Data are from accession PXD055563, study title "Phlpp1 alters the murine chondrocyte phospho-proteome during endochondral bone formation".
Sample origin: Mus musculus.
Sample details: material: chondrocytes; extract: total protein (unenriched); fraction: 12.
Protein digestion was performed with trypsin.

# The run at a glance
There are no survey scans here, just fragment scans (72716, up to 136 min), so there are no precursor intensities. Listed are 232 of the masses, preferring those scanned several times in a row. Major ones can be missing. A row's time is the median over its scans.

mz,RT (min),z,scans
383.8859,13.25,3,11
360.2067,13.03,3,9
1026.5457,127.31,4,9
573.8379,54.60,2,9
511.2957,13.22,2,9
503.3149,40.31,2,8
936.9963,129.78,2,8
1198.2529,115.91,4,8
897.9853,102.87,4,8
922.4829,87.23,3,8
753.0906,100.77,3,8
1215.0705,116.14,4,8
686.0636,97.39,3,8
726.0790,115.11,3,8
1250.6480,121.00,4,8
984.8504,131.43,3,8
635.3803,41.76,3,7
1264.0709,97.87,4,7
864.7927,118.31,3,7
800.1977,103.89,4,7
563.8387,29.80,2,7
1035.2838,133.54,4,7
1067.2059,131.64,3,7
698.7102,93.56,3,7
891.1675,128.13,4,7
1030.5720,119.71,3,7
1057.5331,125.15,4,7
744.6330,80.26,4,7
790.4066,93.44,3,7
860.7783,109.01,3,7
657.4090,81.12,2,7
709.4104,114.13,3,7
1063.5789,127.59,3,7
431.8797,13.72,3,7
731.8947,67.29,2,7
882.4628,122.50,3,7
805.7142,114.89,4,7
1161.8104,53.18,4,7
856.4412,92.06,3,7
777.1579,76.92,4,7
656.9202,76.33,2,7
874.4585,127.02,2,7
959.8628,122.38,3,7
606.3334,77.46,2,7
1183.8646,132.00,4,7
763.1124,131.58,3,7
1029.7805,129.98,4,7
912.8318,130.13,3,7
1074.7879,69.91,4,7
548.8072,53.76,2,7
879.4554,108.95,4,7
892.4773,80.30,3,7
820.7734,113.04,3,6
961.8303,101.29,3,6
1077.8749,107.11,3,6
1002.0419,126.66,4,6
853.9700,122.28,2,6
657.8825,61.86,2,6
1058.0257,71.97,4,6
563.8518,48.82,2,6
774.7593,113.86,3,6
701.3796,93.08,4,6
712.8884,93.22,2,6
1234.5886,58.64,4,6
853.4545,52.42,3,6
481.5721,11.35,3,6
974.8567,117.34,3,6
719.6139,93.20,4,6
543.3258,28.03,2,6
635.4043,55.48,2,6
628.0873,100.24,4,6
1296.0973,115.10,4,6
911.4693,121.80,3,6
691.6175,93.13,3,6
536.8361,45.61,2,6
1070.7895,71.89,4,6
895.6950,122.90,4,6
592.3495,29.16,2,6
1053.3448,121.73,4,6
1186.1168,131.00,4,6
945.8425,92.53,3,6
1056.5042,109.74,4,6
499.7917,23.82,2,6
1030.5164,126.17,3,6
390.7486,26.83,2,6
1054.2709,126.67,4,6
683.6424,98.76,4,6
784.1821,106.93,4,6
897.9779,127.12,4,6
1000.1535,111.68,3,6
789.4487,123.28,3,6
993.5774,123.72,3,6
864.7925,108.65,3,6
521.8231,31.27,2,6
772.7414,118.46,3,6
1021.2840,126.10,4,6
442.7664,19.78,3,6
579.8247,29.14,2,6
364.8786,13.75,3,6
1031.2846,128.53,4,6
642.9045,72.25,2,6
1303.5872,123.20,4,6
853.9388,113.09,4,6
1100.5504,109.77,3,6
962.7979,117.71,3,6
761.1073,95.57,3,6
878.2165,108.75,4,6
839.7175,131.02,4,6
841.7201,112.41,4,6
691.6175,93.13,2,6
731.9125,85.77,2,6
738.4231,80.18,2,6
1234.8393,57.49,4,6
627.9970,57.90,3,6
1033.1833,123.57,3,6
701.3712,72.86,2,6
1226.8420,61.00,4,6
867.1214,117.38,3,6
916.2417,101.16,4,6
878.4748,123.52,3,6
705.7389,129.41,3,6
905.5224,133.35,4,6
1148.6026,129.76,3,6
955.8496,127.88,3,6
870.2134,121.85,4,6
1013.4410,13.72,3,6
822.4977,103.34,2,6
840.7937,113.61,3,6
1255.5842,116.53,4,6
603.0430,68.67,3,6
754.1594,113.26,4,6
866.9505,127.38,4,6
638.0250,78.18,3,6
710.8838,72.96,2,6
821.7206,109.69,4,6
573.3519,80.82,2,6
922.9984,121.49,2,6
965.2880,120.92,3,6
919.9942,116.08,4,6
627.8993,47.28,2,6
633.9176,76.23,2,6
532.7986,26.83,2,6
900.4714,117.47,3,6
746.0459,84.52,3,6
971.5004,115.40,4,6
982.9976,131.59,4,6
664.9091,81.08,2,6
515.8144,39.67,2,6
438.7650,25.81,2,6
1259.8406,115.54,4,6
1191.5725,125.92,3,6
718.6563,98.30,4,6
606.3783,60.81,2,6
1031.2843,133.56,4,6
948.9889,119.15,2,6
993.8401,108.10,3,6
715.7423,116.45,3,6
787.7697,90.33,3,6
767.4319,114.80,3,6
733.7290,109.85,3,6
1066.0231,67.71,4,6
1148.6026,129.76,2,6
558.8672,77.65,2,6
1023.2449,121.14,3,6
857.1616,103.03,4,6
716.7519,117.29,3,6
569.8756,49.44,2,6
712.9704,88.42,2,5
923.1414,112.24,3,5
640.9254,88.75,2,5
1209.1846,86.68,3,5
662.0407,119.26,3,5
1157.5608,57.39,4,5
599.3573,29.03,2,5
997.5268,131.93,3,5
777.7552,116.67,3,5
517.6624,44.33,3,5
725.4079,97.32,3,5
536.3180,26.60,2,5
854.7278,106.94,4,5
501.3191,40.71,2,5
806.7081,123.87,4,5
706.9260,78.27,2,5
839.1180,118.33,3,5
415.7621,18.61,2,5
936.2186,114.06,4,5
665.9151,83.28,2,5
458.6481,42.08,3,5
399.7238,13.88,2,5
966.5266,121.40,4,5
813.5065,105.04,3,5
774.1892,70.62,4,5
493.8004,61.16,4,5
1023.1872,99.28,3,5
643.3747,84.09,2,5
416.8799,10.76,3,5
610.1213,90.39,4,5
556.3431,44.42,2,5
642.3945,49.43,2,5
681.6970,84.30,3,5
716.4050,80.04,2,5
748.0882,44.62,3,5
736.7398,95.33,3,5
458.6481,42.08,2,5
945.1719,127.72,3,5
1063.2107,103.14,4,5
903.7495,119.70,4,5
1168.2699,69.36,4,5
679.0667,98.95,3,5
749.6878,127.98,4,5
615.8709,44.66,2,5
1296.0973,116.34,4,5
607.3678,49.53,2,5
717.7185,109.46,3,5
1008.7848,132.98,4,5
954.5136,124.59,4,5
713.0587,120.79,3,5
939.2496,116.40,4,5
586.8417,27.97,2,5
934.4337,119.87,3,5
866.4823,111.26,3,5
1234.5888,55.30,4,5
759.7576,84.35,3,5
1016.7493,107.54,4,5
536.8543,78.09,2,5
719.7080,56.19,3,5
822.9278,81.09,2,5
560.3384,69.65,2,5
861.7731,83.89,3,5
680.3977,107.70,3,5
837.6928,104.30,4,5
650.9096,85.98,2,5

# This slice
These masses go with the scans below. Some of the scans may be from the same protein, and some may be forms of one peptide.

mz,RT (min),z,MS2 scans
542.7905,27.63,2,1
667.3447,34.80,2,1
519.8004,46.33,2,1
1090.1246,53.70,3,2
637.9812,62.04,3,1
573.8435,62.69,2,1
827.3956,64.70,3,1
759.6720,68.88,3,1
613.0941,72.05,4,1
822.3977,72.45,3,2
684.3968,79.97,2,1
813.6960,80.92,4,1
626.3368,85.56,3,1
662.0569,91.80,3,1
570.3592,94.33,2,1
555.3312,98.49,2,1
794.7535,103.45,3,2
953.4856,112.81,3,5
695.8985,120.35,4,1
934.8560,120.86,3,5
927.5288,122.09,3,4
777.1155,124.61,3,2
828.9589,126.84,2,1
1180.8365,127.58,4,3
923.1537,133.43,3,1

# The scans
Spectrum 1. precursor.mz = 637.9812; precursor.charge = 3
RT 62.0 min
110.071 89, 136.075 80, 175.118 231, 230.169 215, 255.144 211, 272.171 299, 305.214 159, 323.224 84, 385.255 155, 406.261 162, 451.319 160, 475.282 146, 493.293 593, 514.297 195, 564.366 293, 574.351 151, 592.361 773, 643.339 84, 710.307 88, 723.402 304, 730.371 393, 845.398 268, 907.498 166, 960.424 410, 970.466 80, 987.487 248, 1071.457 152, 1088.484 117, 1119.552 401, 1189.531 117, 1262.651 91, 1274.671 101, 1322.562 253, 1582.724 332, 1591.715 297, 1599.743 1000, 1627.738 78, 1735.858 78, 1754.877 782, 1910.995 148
Peak annotations:
ion	m/z
y1	175.118
y2	272.171
y3	385.255
y4	514.297
y5	643.339
y6	730.371
y7	845.398
y8	960.424
y9	1088.484
y10	1189.531
b1	406.261
b2	493.293
b3	592.361
b4	723.402
y2-NH3	255.144
y9-NH3	1071.457
b2-H2O	475.282
b3-H2O	574.351
a3	564.366
whole tag	305.214
Top hit: [TMTpro]-TSVMTQDDSEELPR (secure, 99%)

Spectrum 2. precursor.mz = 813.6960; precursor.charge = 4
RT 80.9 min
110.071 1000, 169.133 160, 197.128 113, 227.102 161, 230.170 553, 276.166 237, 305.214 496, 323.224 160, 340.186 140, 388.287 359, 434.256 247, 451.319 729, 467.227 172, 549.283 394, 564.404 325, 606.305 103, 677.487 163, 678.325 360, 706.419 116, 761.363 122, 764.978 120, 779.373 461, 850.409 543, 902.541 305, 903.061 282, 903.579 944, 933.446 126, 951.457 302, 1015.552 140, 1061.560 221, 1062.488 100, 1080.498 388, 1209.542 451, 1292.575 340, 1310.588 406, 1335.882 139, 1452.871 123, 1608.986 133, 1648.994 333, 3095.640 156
Peak annotations:
ion	m/z
y1	451.319
y2	564.404
y3	677.487
y5	903.579
y6	1335.882
y8	1608.986
y10^2+	903.061
b1	434.256
b2	549.283
b3	678.325
b4	779.373
b5	850.409
b6	951.457
b7	1080.498
b8	1209.542
b9	1310.588
b4-H2O	761.363
b6-H2O	933.446
b7-H2O	1062.488
b9-H2O	1292.575
int(PV-CO)	169.133
int(PV)	197.128
int(PE)	227.102
int(PEI)	340.186
int(SWK[TMTpro])	706.419
int(PVSWK[TMTpro])	902.541
Imm-H	110.071
whole tag	305.214
Top hit: [TMTpro]-EDETATEETHPVSWK[TMTpro]PEIIK[TMTpro] (secure, 99%)

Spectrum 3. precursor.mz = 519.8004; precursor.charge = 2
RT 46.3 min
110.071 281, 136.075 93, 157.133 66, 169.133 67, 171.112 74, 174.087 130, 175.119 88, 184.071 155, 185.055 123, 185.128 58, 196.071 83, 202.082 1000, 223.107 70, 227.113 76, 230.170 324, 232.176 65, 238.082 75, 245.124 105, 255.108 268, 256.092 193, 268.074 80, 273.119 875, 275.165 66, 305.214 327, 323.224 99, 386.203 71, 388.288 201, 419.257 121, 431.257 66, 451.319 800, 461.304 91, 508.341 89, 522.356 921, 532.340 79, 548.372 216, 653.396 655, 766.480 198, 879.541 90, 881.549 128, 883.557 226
Peak annotations:
ion	m/z
y1	451.319
y2	522.356
y3	653.396
y4	766.480
b2	202.082
b3	273.119
b4	386.203
b2-H2O	184.071
b2-NH3	185.055
b3-H2O	255.108
b3-NH3	256.092
a2	174.087
a3	245.124
int(AL-CO)	157.133
int(AL)	185.128
whole tag	305.214
Top hit: NSALMAK[TMTpro] (secure, 98%)

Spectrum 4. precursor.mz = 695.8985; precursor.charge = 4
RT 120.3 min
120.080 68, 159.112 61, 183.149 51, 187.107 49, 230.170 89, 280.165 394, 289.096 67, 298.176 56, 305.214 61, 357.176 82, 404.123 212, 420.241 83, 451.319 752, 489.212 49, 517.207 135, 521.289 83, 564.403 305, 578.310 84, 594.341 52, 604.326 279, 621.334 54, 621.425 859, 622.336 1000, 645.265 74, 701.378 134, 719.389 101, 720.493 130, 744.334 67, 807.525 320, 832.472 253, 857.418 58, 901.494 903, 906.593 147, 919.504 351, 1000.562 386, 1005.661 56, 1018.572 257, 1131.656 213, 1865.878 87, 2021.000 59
Peak annotations:
ion	m/z
y1	451.319
y2	564.403
y3	621.425
y4	720.493
y5	807.525
y6	906.593
y7	1005.661
b1	420.241
b2	521.289
b3	622.336
b4	719.389
b5	832.472
b6	919.504
b7	1018.572
b8	1131.656
b3-H2O	604.326
b4-H2O	701.378
b6-H2O	901.494
b7-H2O	1000.562
a3	594.341
int(SV-CO)	159.112
int(SV)	187.107
int(PLS-H2O)	280.165
int(C[Carbamidomethyl]GA)	289.096
int(PLS)	298.176
int(DIQ)	357.176
int(C[Carbamidomethyl]GAD)	404.123
whole tag	305.214
Top hit: [TMTpro]-DTTPLSVLC[Carbamidomethyl]GADIQVVSVGIK[TMTpro] (secure, 99%)

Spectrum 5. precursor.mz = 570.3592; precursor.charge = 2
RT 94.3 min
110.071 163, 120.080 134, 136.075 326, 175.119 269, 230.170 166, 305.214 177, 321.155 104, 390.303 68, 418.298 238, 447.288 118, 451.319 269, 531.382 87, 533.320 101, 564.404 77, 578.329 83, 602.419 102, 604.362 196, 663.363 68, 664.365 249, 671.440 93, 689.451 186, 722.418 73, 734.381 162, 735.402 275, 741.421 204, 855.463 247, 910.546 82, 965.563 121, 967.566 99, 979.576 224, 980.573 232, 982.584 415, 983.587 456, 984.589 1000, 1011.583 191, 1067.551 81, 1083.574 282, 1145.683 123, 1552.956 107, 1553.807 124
Peak annotations:
ion	m/z
y1	175.119
y6	722.418
b1	418.298
b2	531.382
b3	602.419
b4	689.451
y2-NH3	321.155
b4-H2O	671.440
a1	390.303
Imm-Y	136.075
whole tag	305.214
Top hit: [TMTpro]-LLASLYR (probable, 95%)

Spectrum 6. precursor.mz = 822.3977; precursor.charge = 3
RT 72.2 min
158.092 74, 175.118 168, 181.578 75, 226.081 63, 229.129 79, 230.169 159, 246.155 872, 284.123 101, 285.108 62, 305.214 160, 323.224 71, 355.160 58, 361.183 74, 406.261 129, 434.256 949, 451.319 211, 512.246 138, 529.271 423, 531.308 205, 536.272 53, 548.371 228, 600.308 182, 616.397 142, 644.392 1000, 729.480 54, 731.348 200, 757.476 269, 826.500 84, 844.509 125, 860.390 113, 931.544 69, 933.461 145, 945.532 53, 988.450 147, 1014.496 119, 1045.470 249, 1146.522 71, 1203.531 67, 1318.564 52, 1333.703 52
Peak annotations:
ion	m/z
y1	175.118
y2	246.155
y3	361.183
y5	529.271
y6	600.308
y7	731.348
y8	860.390
y10	988.450
y11	1045.470
y12	1146.522
y13	1203.531
y14	1318.564
b1	434.256
b2	531.308
b3	644.392
b4	757.476
b5	844.509
b6	931.544
y1-NH3	158.092
y2-NH3	229.129
y5-NH3	512.246
b5-H2O	826.500
a1	406.261
a3	616.397
a4	729.480
int(PAD)	284.123
int(APAD)	355.160
whole tag	305.214
Top hit: [TMTpro]-EPLLSSSEN[Deamidated]GTGGAEMAPADAR (probable, 90%)

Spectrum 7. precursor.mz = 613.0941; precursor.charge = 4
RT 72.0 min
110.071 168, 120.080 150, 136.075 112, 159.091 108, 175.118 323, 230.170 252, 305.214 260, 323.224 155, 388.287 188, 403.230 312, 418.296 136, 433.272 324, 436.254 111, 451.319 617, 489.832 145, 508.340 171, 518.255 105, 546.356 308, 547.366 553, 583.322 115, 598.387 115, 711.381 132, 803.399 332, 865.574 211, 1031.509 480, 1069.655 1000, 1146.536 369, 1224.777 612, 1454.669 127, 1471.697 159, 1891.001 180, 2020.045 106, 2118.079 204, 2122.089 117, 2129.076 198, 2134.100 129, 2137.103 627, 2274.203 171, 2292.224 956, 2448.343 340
Peak annotations:
ion	m/z
y1	175.118
y3	403.230
y4	518.255
y6	803.399
y8	1031.509
y9	1146.536
y12	1471.697
b1	433.272
b2	865.574
b3^2+	489.832
y12-NH3	1454.669
whole tag	305.214
Top hit: [TMTpro]-QK[TMTpro]LPLDDLDREDEVR (secure, 99%)

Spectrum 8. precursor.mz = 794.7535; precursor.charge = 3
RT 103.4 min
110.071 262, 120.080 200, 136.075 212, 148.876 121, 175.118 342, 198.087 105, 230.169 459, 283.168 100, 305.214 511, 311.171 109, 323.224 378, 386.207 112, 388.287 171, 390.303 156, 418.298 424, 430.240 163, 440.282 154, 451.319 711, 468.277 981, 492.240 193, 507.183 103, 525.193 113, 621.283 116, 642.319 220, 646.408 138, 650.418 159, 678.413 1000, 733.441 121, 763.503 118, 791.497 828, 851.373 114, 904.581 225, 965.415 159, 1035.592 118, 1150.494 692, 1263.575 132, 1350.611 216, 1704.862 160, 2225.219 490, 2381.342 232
Peak annotations:
ion	m/z
y1	175.118
y4	492.240
y5	621.283
y7	851.373
y8	965.415
y10	1150.494
y11	1263.575
y12	1350.611
b1	468.277
b3	678.413
b4	791.497
b5	904.581
a1	440.282
a3	650.418
a4	763.503
Imm-Y	136.075
whole tag	305.214
Top hit: [TMTpro]-YPLLLQSIGQNTEESTER (secure, 99%)

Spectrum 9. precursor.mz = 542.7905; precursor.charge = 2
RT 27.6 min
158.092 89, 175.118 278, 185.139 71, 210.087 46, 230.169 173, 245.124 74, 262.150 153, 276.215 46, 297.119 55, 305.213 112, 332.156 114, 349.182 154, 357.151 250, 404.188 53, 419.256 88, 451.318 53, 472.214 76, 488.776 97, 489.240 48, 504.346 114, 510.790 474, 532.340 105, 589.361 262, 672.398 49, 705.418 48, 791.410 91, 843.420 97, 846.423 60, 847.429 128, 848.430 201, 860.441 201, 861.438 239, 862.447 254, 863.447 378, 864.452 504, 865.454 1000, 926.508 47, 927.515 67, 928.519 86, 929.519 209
Peak annotations:
ion	m/z
y1	175.118
y2	262.150
y3	349.182
b2	419.256
b3	532.340
b4	589.361
y1-NH3	158.092
y2-NH3	245.124
y3-NH3	332.156
y5-CH4SO	489.240
b5-CH4SO	672.398
a3	504.346
p-CH4SO^2+	510.790
whole tag	305.213
Top hit: [TMTpro]-GGLGM[Oxidation]SSR (secure, 99%)

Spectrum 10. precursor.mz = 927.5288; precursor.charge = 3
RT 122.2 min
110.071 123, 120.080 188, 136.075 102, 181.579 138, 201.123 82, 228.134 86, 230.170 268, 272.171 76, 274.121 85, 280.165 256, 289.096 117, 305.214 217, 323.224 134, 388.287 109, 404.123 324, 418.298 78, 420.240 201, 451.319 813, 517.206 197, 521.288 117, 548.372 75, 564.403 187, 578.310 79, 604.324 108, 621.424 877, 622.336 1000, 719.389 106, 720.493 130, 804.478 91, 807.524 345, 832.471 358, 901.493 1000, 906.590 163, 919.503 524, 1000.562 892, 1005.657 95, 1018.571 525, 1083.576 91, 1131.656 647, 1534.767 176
The same neutral mass as scan 4, in a different charge state, but 2 min later. The peaks in common include scan 4's b8, y1, y2, y3, y4, y5, y6 and y7.
Peak annotations:
ion	m/z
y1	451.319
y2	564.403
y3	621.424
y4	720.493
y5	807.524
y6	906.590
y7	1005.657
b1	420.240
b2	521.288
b3	622.336
b4	719.389
b5	832.471
b6	919.503
b7	1018.571
b8	1131.656
b12	1534.767
b3-H2O	604.324
b6-H2O	901.493
b7-H2O	1000.562
a5	804.478
int(LS)	201.123
int(QV)	228.134
int(LC[Carbamidomethyl])	274.121
int(C[Carbamidomethyl]GA)	289.096
int(C[Carbamidomethyl]GAD)	404.123
whole tag	305.214
Top hit: [TMTpro]-DTTPLSVLC[Carbamidomethyl]GADIQVVSVGIK[TMTpro] (secure, 99%)

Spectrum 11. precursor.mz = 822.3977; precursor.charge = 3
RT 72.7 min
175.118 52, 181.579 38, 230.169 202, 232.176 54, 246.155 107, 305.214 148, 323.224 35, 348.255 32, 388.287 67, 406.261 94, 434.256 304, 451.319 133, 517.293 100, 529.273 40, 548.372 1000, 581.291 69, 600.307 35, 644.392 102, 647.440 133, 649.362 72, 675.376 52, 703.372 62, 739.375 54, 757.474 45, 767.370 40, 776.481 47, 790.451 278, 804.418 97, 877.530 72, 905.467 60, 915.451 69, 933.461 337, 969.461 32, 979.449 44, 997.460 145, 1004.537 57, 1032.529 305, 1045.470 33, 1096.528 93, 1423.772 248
The same precursor as scan 6. The peaks in common include scan 6's b1, b3, b4, y1, y2, y5, y6 and y11.
Peak annotations:
ion	m/z
y1	175.118
y2	246.155
y5	529.273
y6	600.307
y11	1045.470
b1	434.256
b3	644.392
b4	757.474
a1	406.261
whole tag	305.214
Top hit: [TMTpro]-EPLLSSSEN[Deamidated]GTGGAEMAPADAR (probable, 90%)

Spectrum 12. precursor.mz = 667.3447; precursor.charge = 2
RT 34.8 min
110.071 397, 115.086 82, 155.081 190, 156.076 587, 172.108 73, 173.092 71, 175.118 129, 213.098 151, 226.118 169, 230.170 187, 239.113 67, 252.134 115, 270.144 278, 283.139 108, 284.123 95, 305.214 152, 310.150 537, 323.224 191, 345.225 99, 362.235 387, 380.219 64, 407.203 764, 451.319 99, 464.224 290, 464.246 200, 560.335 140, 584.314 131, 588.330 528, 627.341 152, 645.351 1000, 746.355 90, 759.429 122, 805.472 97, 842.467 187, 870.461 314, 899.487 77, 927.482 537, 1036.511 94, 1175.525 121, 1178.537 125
Peak annotations:
ion	m/z
y1	156.076
y2	213.098
y3	310.150
y4	407.203
y5	464.224
y8	746.355
b1	362.235
b3	588.330
b4	645.351
b6	870.461
b7	927.482
b4-H2O	627.341
a3	560.335
a6	842.467
a7	899.487
int(GP)	155.081
int(PQ)	226.118
int(GPP)	252.134
int(GPQ)	283.139
int(PEG)	284.123
Imm-H	110.071
whole tag	305.214
Top hit: [TMTpro]-GPEGPQGPPGH (secure, 99%)

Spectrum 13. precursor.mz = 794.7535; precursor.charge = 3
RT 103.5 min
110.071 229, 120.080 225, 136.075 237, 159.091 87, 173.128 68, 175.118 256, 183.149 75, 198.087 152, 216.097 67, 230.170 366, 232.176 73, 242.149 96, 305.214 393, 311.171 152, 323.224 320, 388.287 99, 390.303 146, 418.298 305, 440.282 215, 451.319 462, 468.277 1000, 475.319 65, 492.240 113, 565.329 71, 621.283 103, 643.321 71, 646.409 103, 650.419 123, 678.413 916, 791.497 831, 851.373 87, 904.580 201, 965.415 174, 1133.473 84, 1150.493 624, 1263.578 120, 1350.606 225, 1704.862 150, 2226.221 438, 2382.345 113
Same precursor as scan 8 and at about the same time. Recurring here: scan 8's y1, y4, y5, y7, y8, y10, y11 and y12.
Peak annotations:
ion	m/z
y1	175.118
y4	492.240
y5	621.283
y7	851.373
y8	965.415
y10	1150.493
y11	1263.578
y12	1350.606
b1	468.277
b2	565.329
b3	678.413
b4	791.497
b5	904.580
y10-NH3	1133.473
a1	440.282
a3	650.419
int(QS-H2O)	198.087
int(QS)	216.097
int(LQ)	242.149
Imm-Y	136.075
whole tag	305.214
Top hit: [TMTpro]-YPLLLQSIGQNTEESTER (secure, 99%)

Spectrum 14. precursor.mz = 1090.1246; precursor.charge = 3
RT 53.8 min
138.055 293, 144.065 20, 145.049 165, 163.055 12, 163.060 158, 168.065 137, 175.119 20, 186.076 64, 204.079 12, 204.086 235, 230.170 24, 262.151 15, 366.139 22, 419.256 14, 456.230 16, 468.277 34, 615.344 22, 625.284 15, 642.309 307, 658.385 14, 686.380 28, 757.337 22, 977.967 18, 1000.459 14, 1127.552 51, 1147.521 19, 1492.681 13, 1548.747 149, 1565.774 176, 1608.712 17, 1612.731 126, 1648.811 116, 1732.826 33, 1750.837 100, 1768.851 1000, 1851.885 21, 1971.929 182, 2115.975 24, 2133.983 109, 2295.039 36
Peak annotations:
ion	m/z
y1	175.119
y2	262.151
y4	456.230
y5	642.309
y6	757.337
y9	1000.459
y10	1147.521
b1	419.256
y5-NH3	625.284
HexNAc fragment	138.055
HexNAc fragment	144.065
HexNAc-2H2O	168.065
HexNAc-H2O	186.076
HexNAc	204.086
HexHexNAc	366.139
Y0	1565.774
Y1	1768.851
Y2	1971.929
Y3	2133.983
Top hit: [TMTpro]-N[Glycan:HexNAc2Hex8]FTAADWGHSR (probable, 90%)

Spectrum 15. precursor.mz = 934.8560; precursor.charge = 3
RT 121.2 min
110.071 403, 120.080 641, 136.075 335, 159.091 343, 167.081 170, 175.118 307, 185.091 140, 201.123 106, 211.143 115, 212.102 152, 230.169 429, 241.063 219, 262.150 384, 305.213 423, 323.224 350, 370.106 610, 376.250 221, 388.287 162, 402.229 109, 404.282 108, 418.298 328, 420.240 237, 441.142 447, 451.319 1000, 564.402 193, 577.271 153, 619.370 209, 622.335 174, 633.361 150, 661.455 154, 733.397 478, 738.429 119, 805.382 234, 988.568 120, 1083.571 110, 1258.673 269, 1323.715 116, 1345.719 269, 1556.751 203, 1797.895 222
Peak annotations:
ion	m/z
y1	451.319
y2	564.402
b1	420.240
b3	622.335
b12	1556.751
b14	1797.895
whole tag	305.213
Top hit: [TMTpro]-DTTPLSVLC[Carbamidomethyl]GADIQVVSVGIK[TMTpro] with a sodium ion in place of a proton (+21.982 Da) (unlocalised) (uncertain, 40%) / anything else (uncertain, 60%)

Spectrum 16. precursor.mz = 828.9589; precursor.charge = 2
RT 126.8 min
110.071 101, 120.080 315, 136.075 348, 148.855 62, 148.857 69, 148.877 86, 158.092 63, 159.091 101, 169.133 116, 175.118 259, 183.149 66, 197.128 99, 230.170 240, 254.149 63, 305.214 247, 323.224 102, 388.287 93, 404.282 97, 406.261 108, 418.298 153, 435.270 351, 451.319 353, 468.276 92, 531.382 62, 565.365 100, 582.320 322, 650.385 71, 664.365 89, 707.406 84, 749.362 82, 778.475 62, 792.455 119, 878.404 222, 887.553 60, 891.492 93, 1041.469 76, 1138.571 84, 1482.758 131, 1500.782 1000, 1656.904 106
Peak annotations:
ion	m/z
y1	175.118
y3	435.270
y9	1138.571
b1	406.261
b3	650.385
b4	707.406
y1-NH3	158.092
p	1656.904
Imm-F	120.080
Imm-W	159.091
whole tag	305.214
Top hit: [TMTpro]-TIMGWTLDFLR (secure, 99%)

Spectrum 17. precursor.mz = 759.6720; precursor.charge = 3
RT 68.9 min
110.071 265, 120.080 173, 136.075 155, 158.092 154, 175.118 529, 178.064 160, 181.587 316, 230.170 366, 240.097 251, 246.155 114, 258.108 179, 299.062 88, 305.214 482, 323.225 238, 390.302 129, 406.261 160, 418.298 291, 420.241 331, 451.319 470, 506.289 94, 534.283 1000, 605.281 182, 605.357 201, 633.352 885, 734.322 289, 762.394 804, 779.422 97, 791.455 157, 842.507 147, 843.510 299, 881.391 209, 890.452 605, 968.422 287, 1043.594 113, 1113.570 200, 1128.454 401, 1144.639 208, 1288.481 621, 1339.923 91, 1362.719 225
Peak annotations:
ion	m/z
y1	175.118
y2	246.155
y5	605.281
y6	734.322
y7	881.391
y8	968.422
y9	1128.454
y10	1288.481
b1	420.241
b2	534.283
b3	633.352
b4	762.394
b5	890.452
y1-NH3	158.092
a2	506.289
a3	605.357
int(EQ-H2O)	240.097
int(EQ)	258.108
Imm-F	120.080
whole tag	305.214
Top hit: [TMTpro]-N[Deamidated]NVEQVC[Carbamidomethyl]C[Carbamidomethyl]SFEC[Carbamidomethyl]QAAR (probable, 90%) / [TMTpro]-NN[Deamidated]VEQVC[Carbamidomethyl]C[Carbamidomethyl]SFEC[Carbamidomethyl]QAAR (outside chance, 5%)
Same sequence; the site is what is uncertain.

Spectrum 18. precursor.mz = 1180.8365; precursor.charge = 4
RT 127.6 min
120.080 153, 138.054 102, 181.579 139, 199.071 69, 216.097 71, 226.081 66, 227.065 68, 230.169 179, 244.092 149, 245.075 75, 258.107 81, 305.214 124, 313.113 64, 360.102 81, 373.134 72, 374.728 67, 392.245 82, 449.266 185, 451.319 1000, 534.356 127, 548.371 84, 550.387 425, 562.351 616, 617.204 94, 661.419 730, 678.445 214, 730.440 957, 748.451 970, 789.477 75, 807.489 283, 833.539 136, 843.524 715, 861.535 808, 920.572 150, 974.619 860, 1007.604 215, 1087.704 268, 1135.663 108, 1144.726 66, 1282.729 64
Peak annotations:
ion	m/z
y1	451.319
y2	550.387
y3	678.445
y4	807.489
y5	920.572
y6	1007.604
y7	1135.663
y8	1282.729
b1	392.245
b2	449.266
b3	562.351
b4	661.419
b5	748.451
b6	861.535
b7	974.619
b8	1087.704
b9	1144.726
y4-H2O	789.477
b5-H2O	730.440
b6-H2O	843.524
a3	534.356
a6	833.539
int(SQ)	216.097
int(EN-H2O)	226.081
int(ED-H2O)	227.065
int(EN)	244.092
int(ED)	245.075
int(EQ)	258.107
int(DED)	360.102
int(ENE)	373.134
Imm-F	120.080
whole tag	305.214
Top hit: [TMTpro]-SGLVSIIIGAEDEDFENELEANSEDQNSQFQSLEQVK[TMTpro] (probable, 90%)

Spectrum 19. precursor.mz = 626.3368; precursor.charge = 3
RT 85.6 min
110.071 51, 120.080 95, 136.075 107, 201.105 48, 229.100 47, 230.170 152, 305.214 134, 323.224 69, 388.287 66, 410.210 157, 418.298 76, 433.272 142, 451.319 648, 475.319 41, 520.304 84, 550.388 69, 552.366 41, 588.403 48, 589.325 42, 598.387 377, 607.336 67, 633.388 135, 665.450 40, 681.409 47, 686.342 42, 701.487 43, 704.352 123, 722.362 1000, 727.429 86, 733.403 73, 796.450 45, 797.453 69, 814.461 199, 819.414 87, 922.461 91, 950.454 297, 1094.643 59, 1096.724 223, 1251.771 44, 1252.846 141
Peak annotations:
ion	m/z
y1	451.319
y2	598.387
y3	727.429
y4	814.461
b1	433.272
b2	520.304
b3	607.336
b4	722.362
b5	819.414
b6	950.454
y4-H2O	796.450
b3-H2O	589.325
b4-H2O	704.352
a6	922.461
int(PM-CO)	201.105
int(PM)	229.100
Imm-F	120.080
whole tag	305.214
Top hit: [TMTpro]-QSSDPMLSEFK[TMTpro] (secure, 99%)

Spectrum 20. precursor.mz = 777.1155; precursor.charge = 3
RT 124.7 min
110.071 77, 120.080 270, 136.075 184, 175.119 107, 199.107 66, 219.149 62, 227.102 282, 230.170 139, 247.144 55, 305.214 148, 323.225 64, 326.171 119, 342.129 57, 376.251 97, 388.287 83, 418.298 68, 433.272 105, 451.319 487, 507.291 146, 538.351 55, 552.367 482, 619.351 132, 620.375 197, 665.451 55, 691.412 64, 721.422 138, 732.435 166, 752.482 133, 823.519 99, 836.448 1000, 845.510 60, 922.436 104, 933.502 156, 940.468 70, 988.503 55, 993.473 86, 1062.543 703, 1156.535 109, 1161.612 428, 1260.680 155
Peak annotations:
ion	m/z
y1	451.319
y2	552.367
y3	665.451
y4	752.482
y5	823.519
b1	376.251
b2	507.291
b3	620.375
b4	721.422
b5	836.448
b6	933.502
b7	1062.543
b8	1161.612
b9	1260.680
int(PE-CO)	199.107
int(VF-CO)	219.149
int(PE)	227.102
int(VF)	247.144
int(PEV)	326.171
int(DPE)	342.129
Imm-F	120.080
whole tag	305.214
Top hit: [TMTpro]-AMITDPEVVFVASLTK[TMTpro] (secure, 99%)

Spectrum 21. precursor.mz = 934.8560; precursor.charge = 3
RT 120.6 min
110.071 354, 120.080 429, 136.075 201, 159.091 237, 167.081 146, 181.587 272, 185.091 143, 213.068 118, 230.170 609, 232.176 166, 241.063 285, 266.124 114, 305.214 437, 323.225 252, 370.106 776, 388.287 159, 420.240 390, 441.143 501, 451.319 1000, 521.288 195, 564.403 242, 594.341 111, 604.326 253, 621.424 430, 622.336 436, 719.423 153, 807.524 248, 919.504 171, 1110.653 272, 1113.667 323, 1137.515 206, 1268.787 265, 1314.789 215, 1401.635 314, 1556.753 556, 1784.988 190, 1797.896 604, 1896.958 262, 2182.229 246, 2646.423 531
Against scan 4, the neutral mass is about 21.98 Da heavier. Shared peaks include scan 4's b1, b2, b3, b6, y1, y2, y3 and y5.
Peak annotations:
ion	m/z
y1	451.319
y2	564.403
y3	621.424
y5	807.524
y14	1784.988
b1	420.240
b2	521.288
b3	622.336
b6	919.504
b12	1556.753
b14	1797.896
b15	1896.958
b3-H2O	604.326
a3	594.341
whole tag	305.214
Top hit: [TMTpro]-DTTPLSVLC[Carbamidomethyl]GADIQVVSVGIK[TMTpro] plus a sodium ion in place of a proton (+21.982 Da), site not determined (probable, 90%)

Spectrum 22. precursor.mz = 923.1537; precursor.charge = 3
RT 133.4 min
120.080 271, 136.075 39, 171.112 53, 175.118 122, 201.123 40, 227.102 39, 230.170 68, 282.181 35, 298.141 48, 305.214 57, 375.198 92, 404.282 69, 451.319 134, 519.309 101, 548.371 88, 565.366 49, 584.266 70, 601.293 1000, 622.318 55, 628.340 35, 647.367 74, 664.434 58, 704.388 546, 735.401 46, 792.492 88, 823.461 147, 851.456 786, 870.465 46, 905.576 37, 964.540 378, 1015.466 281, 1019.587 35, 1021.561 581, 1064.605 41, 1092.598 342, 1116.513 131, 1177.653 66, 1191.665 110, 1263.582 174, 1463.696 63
Peak annotations:
ion	m/z
y1	175.118
y3	375.198
y5	601.293
y9	1015.466
y10	1116.513
y11	1263.582
y13	1463.696
b1	404.282
b2	519.309
b3	647.367
b4	704.388
b5	851.456
b6	964.540
b7	1021.561
b8	1092.598
b9	1191.665
y5-NH3	584.266
a5	823.461
a8	1064.605
int(LG)	171.112
int(IS)	201.123
int(PE)	227.102
int(PEA)	298.141
Imm-F	120.080
whole tag	305.214
Top hit: [TMTpro]-VDQGFLGAVISLFTPTTDPEAER (secure, 99%)
Probably mixed in: [TMTpro]-LFVQLAGEDAEISAFELQTILR, 3+, precursor 923.18. Ions: b2 565.366, b3 664.434, b4 792.492, b5 905.576, y8 1019.587, y10 1177.653

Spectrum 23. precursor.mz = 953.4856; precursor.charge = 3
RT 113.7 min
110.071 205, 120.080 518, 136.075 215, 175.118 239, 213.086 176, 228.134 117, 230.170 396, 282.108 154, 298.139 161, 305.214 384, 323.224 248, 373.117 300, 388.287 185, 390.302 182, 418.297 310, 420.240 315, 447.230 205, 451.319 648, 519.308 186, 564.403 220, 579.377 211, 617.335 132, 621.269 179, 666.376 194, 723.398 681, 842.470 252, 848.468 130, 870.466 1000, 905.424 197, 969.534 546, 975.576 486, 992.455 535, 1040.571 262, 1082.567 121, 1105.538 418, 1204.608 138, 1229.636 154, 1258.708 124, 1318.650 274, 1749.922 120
Peak annotations:
ion	m/z
y1	175.118
y4	447.230
y6	617.335
y8	905.424
y9	992.455
y10	1105.538
y11	1204.608
y12	1318.650
b1	420.240
b2	519.308
b3	666.376
b4	723.398
b5	870.466
b6	969.534
b7	1040.571
a5	842.470
int(LN)	228.134
Imm-F	120.080
whole tag	305.214
Top hit: [TMTpro]-DVFGFVAGSDQLNVISC[Carbamidomethyl]QGLSQGR (secure, 99%)

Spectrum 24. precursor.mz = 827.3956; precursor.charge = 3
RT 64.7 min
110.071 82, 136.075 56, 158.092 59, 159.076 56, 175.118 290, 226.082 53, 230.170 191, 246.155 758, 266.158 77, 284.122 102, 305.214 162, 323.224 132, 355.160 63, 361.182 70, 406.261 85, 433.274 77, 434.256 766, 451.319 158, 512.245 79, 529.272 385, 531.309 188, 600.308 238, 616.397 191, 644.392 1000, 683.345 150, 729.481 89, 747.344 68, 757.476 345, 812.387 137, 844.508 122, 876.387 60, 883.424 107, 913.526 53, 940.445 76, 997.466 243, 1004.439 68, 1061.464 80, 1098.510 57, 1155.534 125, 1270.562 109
Against scan 6, this peptide measures about 14.99 Da heavier. Shared peaks include that scan's b3, b4, b5, y1, y2, y3, y5 and y6.
Peak annotations:
ion	m/z
y1	175.118
y2	246.155
y3	361.182
y5	529.272
y6	600.308
y7	747.344
y8	876.387
y10	1004.439
y11	1061.464
b1	434.256
b2	531.309
b3	644.392
b4	757.476
b5	844.508
y1-NH3	158.092
y5-NH3	512.245
y7-CH4SO	683.345
y8-CH4SO	812.387
y9-CH4SO	883.424
y10-CH4SO	940.445
y11-CH4SO	997.466
y12-CH4SO	1098.510
y13-CH4SO	1155.534
b6-H2O	913.526
a1	406.261
a3	616.397
a4	729.481
int(GT)	159.076
int(PAD)	284.122
int(APAD)	355.160
whole tag	305.214
Top hit: [TMTpro]-EPLLSSSENGTGGAEM[Oxidation]APADAR (probable, 90%)

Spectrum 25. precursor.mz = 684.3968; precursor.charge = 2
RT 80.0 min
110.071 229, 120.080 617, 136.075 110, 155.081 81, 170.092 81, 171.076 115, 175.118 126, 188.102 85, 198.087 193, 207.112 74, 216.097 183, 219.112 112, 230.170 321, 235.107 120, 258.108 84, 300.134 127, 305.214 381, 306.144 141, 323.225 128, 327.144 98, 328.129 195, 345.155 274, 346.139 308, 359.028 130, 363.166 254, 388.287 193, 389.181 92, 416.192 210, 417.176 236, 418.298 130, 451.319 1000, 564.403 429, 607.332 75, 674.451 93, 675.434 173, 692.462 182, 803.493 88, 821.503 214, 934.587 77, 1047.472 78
Peak annotations:
ion	m/z
y1	451.319
y2	564.403
y3	692.462
y4	821.503
y5	934.587
b2	216.097
b3	363.166
y3-H2O	674.451
y3-NH3	675.434
y4-H2O	803.493
b2-H2O	198.087
b3-H2O	345.155
b3-NH3	346.139
b4-H2O	416.192
b4-NH3	417.176
a2	188.102
int(SF-CO)	207.112
int(FA)	219.112
int(SF)	235.107
int(EQ)	258.108
int(SFA)	306.144
Imm-F	120.080
whole tag	305.214
Top hit: QSFALEQLK[TMTpro] (secure, 99%)

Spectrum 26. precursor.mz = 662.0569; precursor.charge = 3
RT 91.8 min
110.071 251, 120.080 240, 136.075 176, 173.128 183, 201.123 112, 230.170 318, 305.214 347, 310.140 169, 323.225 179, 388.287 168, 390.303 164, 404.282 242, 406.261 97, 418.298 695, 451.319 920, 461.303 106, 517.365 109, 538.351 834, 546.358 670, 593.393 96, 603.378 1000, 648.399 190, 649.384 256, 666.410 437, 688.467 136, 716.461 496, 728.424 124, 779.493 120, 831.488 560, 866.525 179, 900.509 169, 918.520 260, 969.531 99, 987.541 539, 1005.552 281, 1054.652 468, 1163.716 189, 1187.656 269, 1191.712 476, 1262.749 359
Peak annotations:
ion	m/z
y1	451.319
y2	538.351
y3	666.410
y4	779.493
y5	866.525
b1	418.298
b2	546.358
b3	603.378
b4	716.461
b5	831.488
b6	918.520
b7	1005.552
y3-H2O	648.399
y3-NH3	649.384
b6-H2O	900.509
b7-H2O	987.541
b9-H2O	1187.656
a1	390.303
a4	688.467
int(SL-CO)	173.128
int(SL)	201.123
whole tag	305.214
Top hit: [TMTpro]-IQGLDSSLSLQSK[TMTpro] (secure, 99%)

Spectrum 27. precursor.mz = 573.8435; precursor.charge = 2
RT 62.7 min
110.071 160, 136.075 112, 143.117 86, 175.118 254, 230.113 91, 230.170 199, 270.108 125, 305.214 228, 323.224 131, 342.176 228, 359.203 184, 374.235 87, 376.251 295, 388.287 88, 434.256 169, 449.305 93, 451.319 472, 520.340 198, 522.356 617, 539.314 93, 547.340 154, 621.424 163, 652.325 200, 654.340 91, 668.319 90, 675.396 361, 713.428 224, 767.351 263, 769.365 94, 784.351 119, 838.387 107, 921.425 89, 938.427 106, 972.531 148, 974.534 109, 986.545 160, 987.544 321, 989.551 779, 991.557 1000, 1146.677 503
Peak annotations:
ion	m/z
y1	175.118
y3	359.203
y6	713.428
b1	434.256
b2	547.340
b3	675.396
y3-NH3	342.176
p	1146.677
whole tag	305.214
Top hit: [TMTpro]-EIQIPSR (probable, 95%)

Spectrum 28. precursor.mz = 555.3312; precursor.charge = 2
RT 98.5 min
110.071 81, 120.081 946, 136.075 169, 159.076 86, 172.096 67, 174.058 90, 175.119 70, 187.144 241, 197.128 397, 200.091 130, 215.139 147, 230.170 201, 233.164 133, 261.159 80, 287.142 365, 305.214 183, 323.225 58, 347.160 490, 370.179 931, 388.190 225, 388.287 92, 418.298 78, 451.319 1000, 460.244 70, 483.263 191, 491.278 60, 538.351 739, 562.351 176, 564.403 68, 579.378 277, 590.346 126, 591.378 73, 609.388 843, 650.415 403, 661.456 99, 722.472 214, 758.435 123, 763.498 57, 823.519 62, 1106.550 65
Peak annotations:
ion	m/z
y1	451.319
y2	538.351
y3	609.388
y4	722.472
y5	823.519
b1	174.058
b2	287.142
b3	388.190
y3-H2O	591.378
b3-H2O	370.179
b4-H2O	483.263
int(AS)	159.076
int(LT-CO)	187.144
int(LT-H2O)	197.128
int(LT)	215.139
whole tag	305.214
Top hit: [Acetyl]-MLTLASK[TMTpro] (secure, 99%)

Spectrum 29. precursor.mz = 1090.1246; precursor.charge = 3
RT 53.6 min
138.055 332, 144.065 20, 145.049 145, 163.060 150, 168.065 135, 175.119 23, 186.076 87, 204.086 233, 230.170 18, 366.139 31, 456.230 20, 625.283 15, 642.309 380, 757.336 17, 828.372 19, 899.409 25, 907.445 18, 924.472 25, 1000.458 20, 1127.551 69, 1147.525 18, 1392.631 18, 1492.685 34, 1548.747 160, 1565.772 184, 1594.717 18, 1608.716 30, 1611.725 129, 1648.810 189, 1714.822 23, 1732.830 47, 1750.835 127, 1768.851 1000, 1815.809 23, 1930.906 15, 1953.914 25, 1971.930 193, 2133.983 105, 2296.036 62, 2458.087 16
Peak annotations:
ion	m/z
y1	175.119
y4	456.230
y5	642.309
y6	757.336
y7	828.372
y8	899.409
y9	1000.458
y10	1147.525
b6	924.472
y5-NH3	625.283
b6-NH3	907.445
HexNAc fragment	138.055
HexNAc fragment	144.065
HexNAc-2H2O	168.065
HexNAc-H2O	186.076
HexNAc	204.086
HexHexNAc	366.139
Y0	1565.772
Y1	1768.851
Y2	1971.930
Y3	2133.983
Y4	2296.036
Y5	2458.087
Top hit: [TMTpro]-N[Glycan:HexNAc2Hex8]FTAADWGHSR (probable, 90%)

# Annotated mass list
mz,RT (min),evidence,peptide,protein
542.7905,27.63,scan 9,[TMTpro]-GGLGM[Oxidation]SSR,Arhgef1
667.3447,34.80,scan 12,[TMTpro]-GPEGPQGPPGH,Col6a1
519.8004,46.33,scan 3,NSALMAK[TMTpro],Plrg1
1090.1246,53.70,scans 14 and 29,[TMTpro]-N[Glycan:HexNAc2Hex8]FTAADWGHSR,Col6a1
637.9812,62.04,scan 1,[TMTpro]-TSVMTQDDSEELPR,Nup107
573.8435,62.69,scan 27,[TMTpro]-EIQIPSR,Vps13c
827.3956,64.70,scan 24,[TMTpro]-EPLLSSSENGTGGAEM[Oxidation]APADAR,Arhgef1
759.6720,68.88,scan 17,[TMTpro]-N[Deamidated]NVEQVC[Carbamidomethyl]C[Carbamidomethyl]SFEC[Carbamidomethyl]QAAR (site uncertain),Col6a1
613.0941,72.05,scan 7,[TMTpro]-QK[TMTpro]LPLDDLDREDEVR,Nup107
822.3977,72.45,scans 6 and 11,[TMTpro]-EPLLSSSEN[Deamidated]GTGGAEMAPADAR,Arhgef1
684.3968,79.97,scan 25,QSFALEQLK[TMTpro],Arhgef1
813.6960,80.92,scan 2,[TMTpro]-EDETATEETHPVSWK[TMTpro]PEIIK[TMTpro],Plrg1
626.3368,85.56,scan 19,[TMTpro]-QSSDPMLSEFK[TMTpro],Arhgef1
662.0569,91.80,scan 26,[TMTpro]-IQGLDSSLSLQSK[TMTpro],Vps13c
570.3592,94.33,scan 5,[TMTpro]-LLASLYR,Nup107
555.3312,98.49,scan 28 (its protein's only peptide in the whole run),[Acetyl]-MLTLASK[TMTpro],Ube2f (or a close relative) (rests on one peptide)
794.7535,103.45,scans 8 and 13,[TMTpro]-YPLLLQSIGQNTEESTER,Arhgef1
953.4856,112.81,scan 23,[TMTpro]-DVFGFVAGSDQLNVISC[Carbamidomethyl]QGLSQGR,Col6a1
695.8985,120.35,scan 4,[TMTpro]-DTTPLSVLC[Carbamidomethyl]GADIQVVSVGIK[TMTpro],Col6a1
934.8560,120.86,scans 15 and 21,[TMTpro]-DTTPLSVLC[Carbamidomethyl]GADIQVVSVGIK[TMTpro] with a sodium ion in place of a proton (+21.982 Da) (unlocalised),Col6a1
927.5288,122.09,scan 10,[TMTpro]-DTTPLSVLC[Carbamidomethyl]GADIQVVSVGIK[TMTpro],Col6a1
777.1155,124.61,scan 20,[TMTpro]-AMITDPEVVFVASLTK[TMTpro],Vps13c
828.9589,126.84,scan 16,[TMTpro]-TIMGWTLDFLR,Bax
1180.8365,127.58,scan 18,[TMTpro]-SGLVSIIIGAEDEDFENELEANSEDQNSQFQSLEQVK[TMTpro],Arhgef1
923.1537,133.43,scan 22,[TMTpro]-VDQGFLGAVISLFTPTTDPEAER,Vps13c

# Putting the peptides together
- Scans 1, 5 and 7: 3 peptides of Nuclear pore complex protein Nup107 (Nup107, Q8BH74). These scans cover residues 222-228, 332-346 and 468-481 of its 926 residues.
- Scans 2 and 3: 2 peptides of Pleiotropic regulator 1 (Plrg1, Q922V4). These scans cover residues 173-179 and 490-509 of its 513 residues.
- Scans 4, 10, 12, 14, 17, 21, 23 and 29: 5 peptides of Collagen alpha-1(VI) chain (Col6a1, Q04857). These scans cover residues 211-221, 240-255, 574-584 and 736-780 of its 1025 residues. Scan 15 may belong here too.
- Scans 6, 8, 9, 11, 13, 18, 19, 24 and 25: 6 peptides of Rho guanine nucleotide exchange factor 1 (Arhgef1, Q61210). These scans cover residues 15-51, 301-308, 518-526, 567-584, 628-638 and 781-802 of its 920 residues.
- Scans 20, 22, 26 and 27: 4 peptides of Intermembrane lipid transfer protein VPS13C (Vps13c, Q8BX70). These scans cover residues 1107-1119, 2073-2079, 2102-2117 and 3267-3289 of its 3748 residues.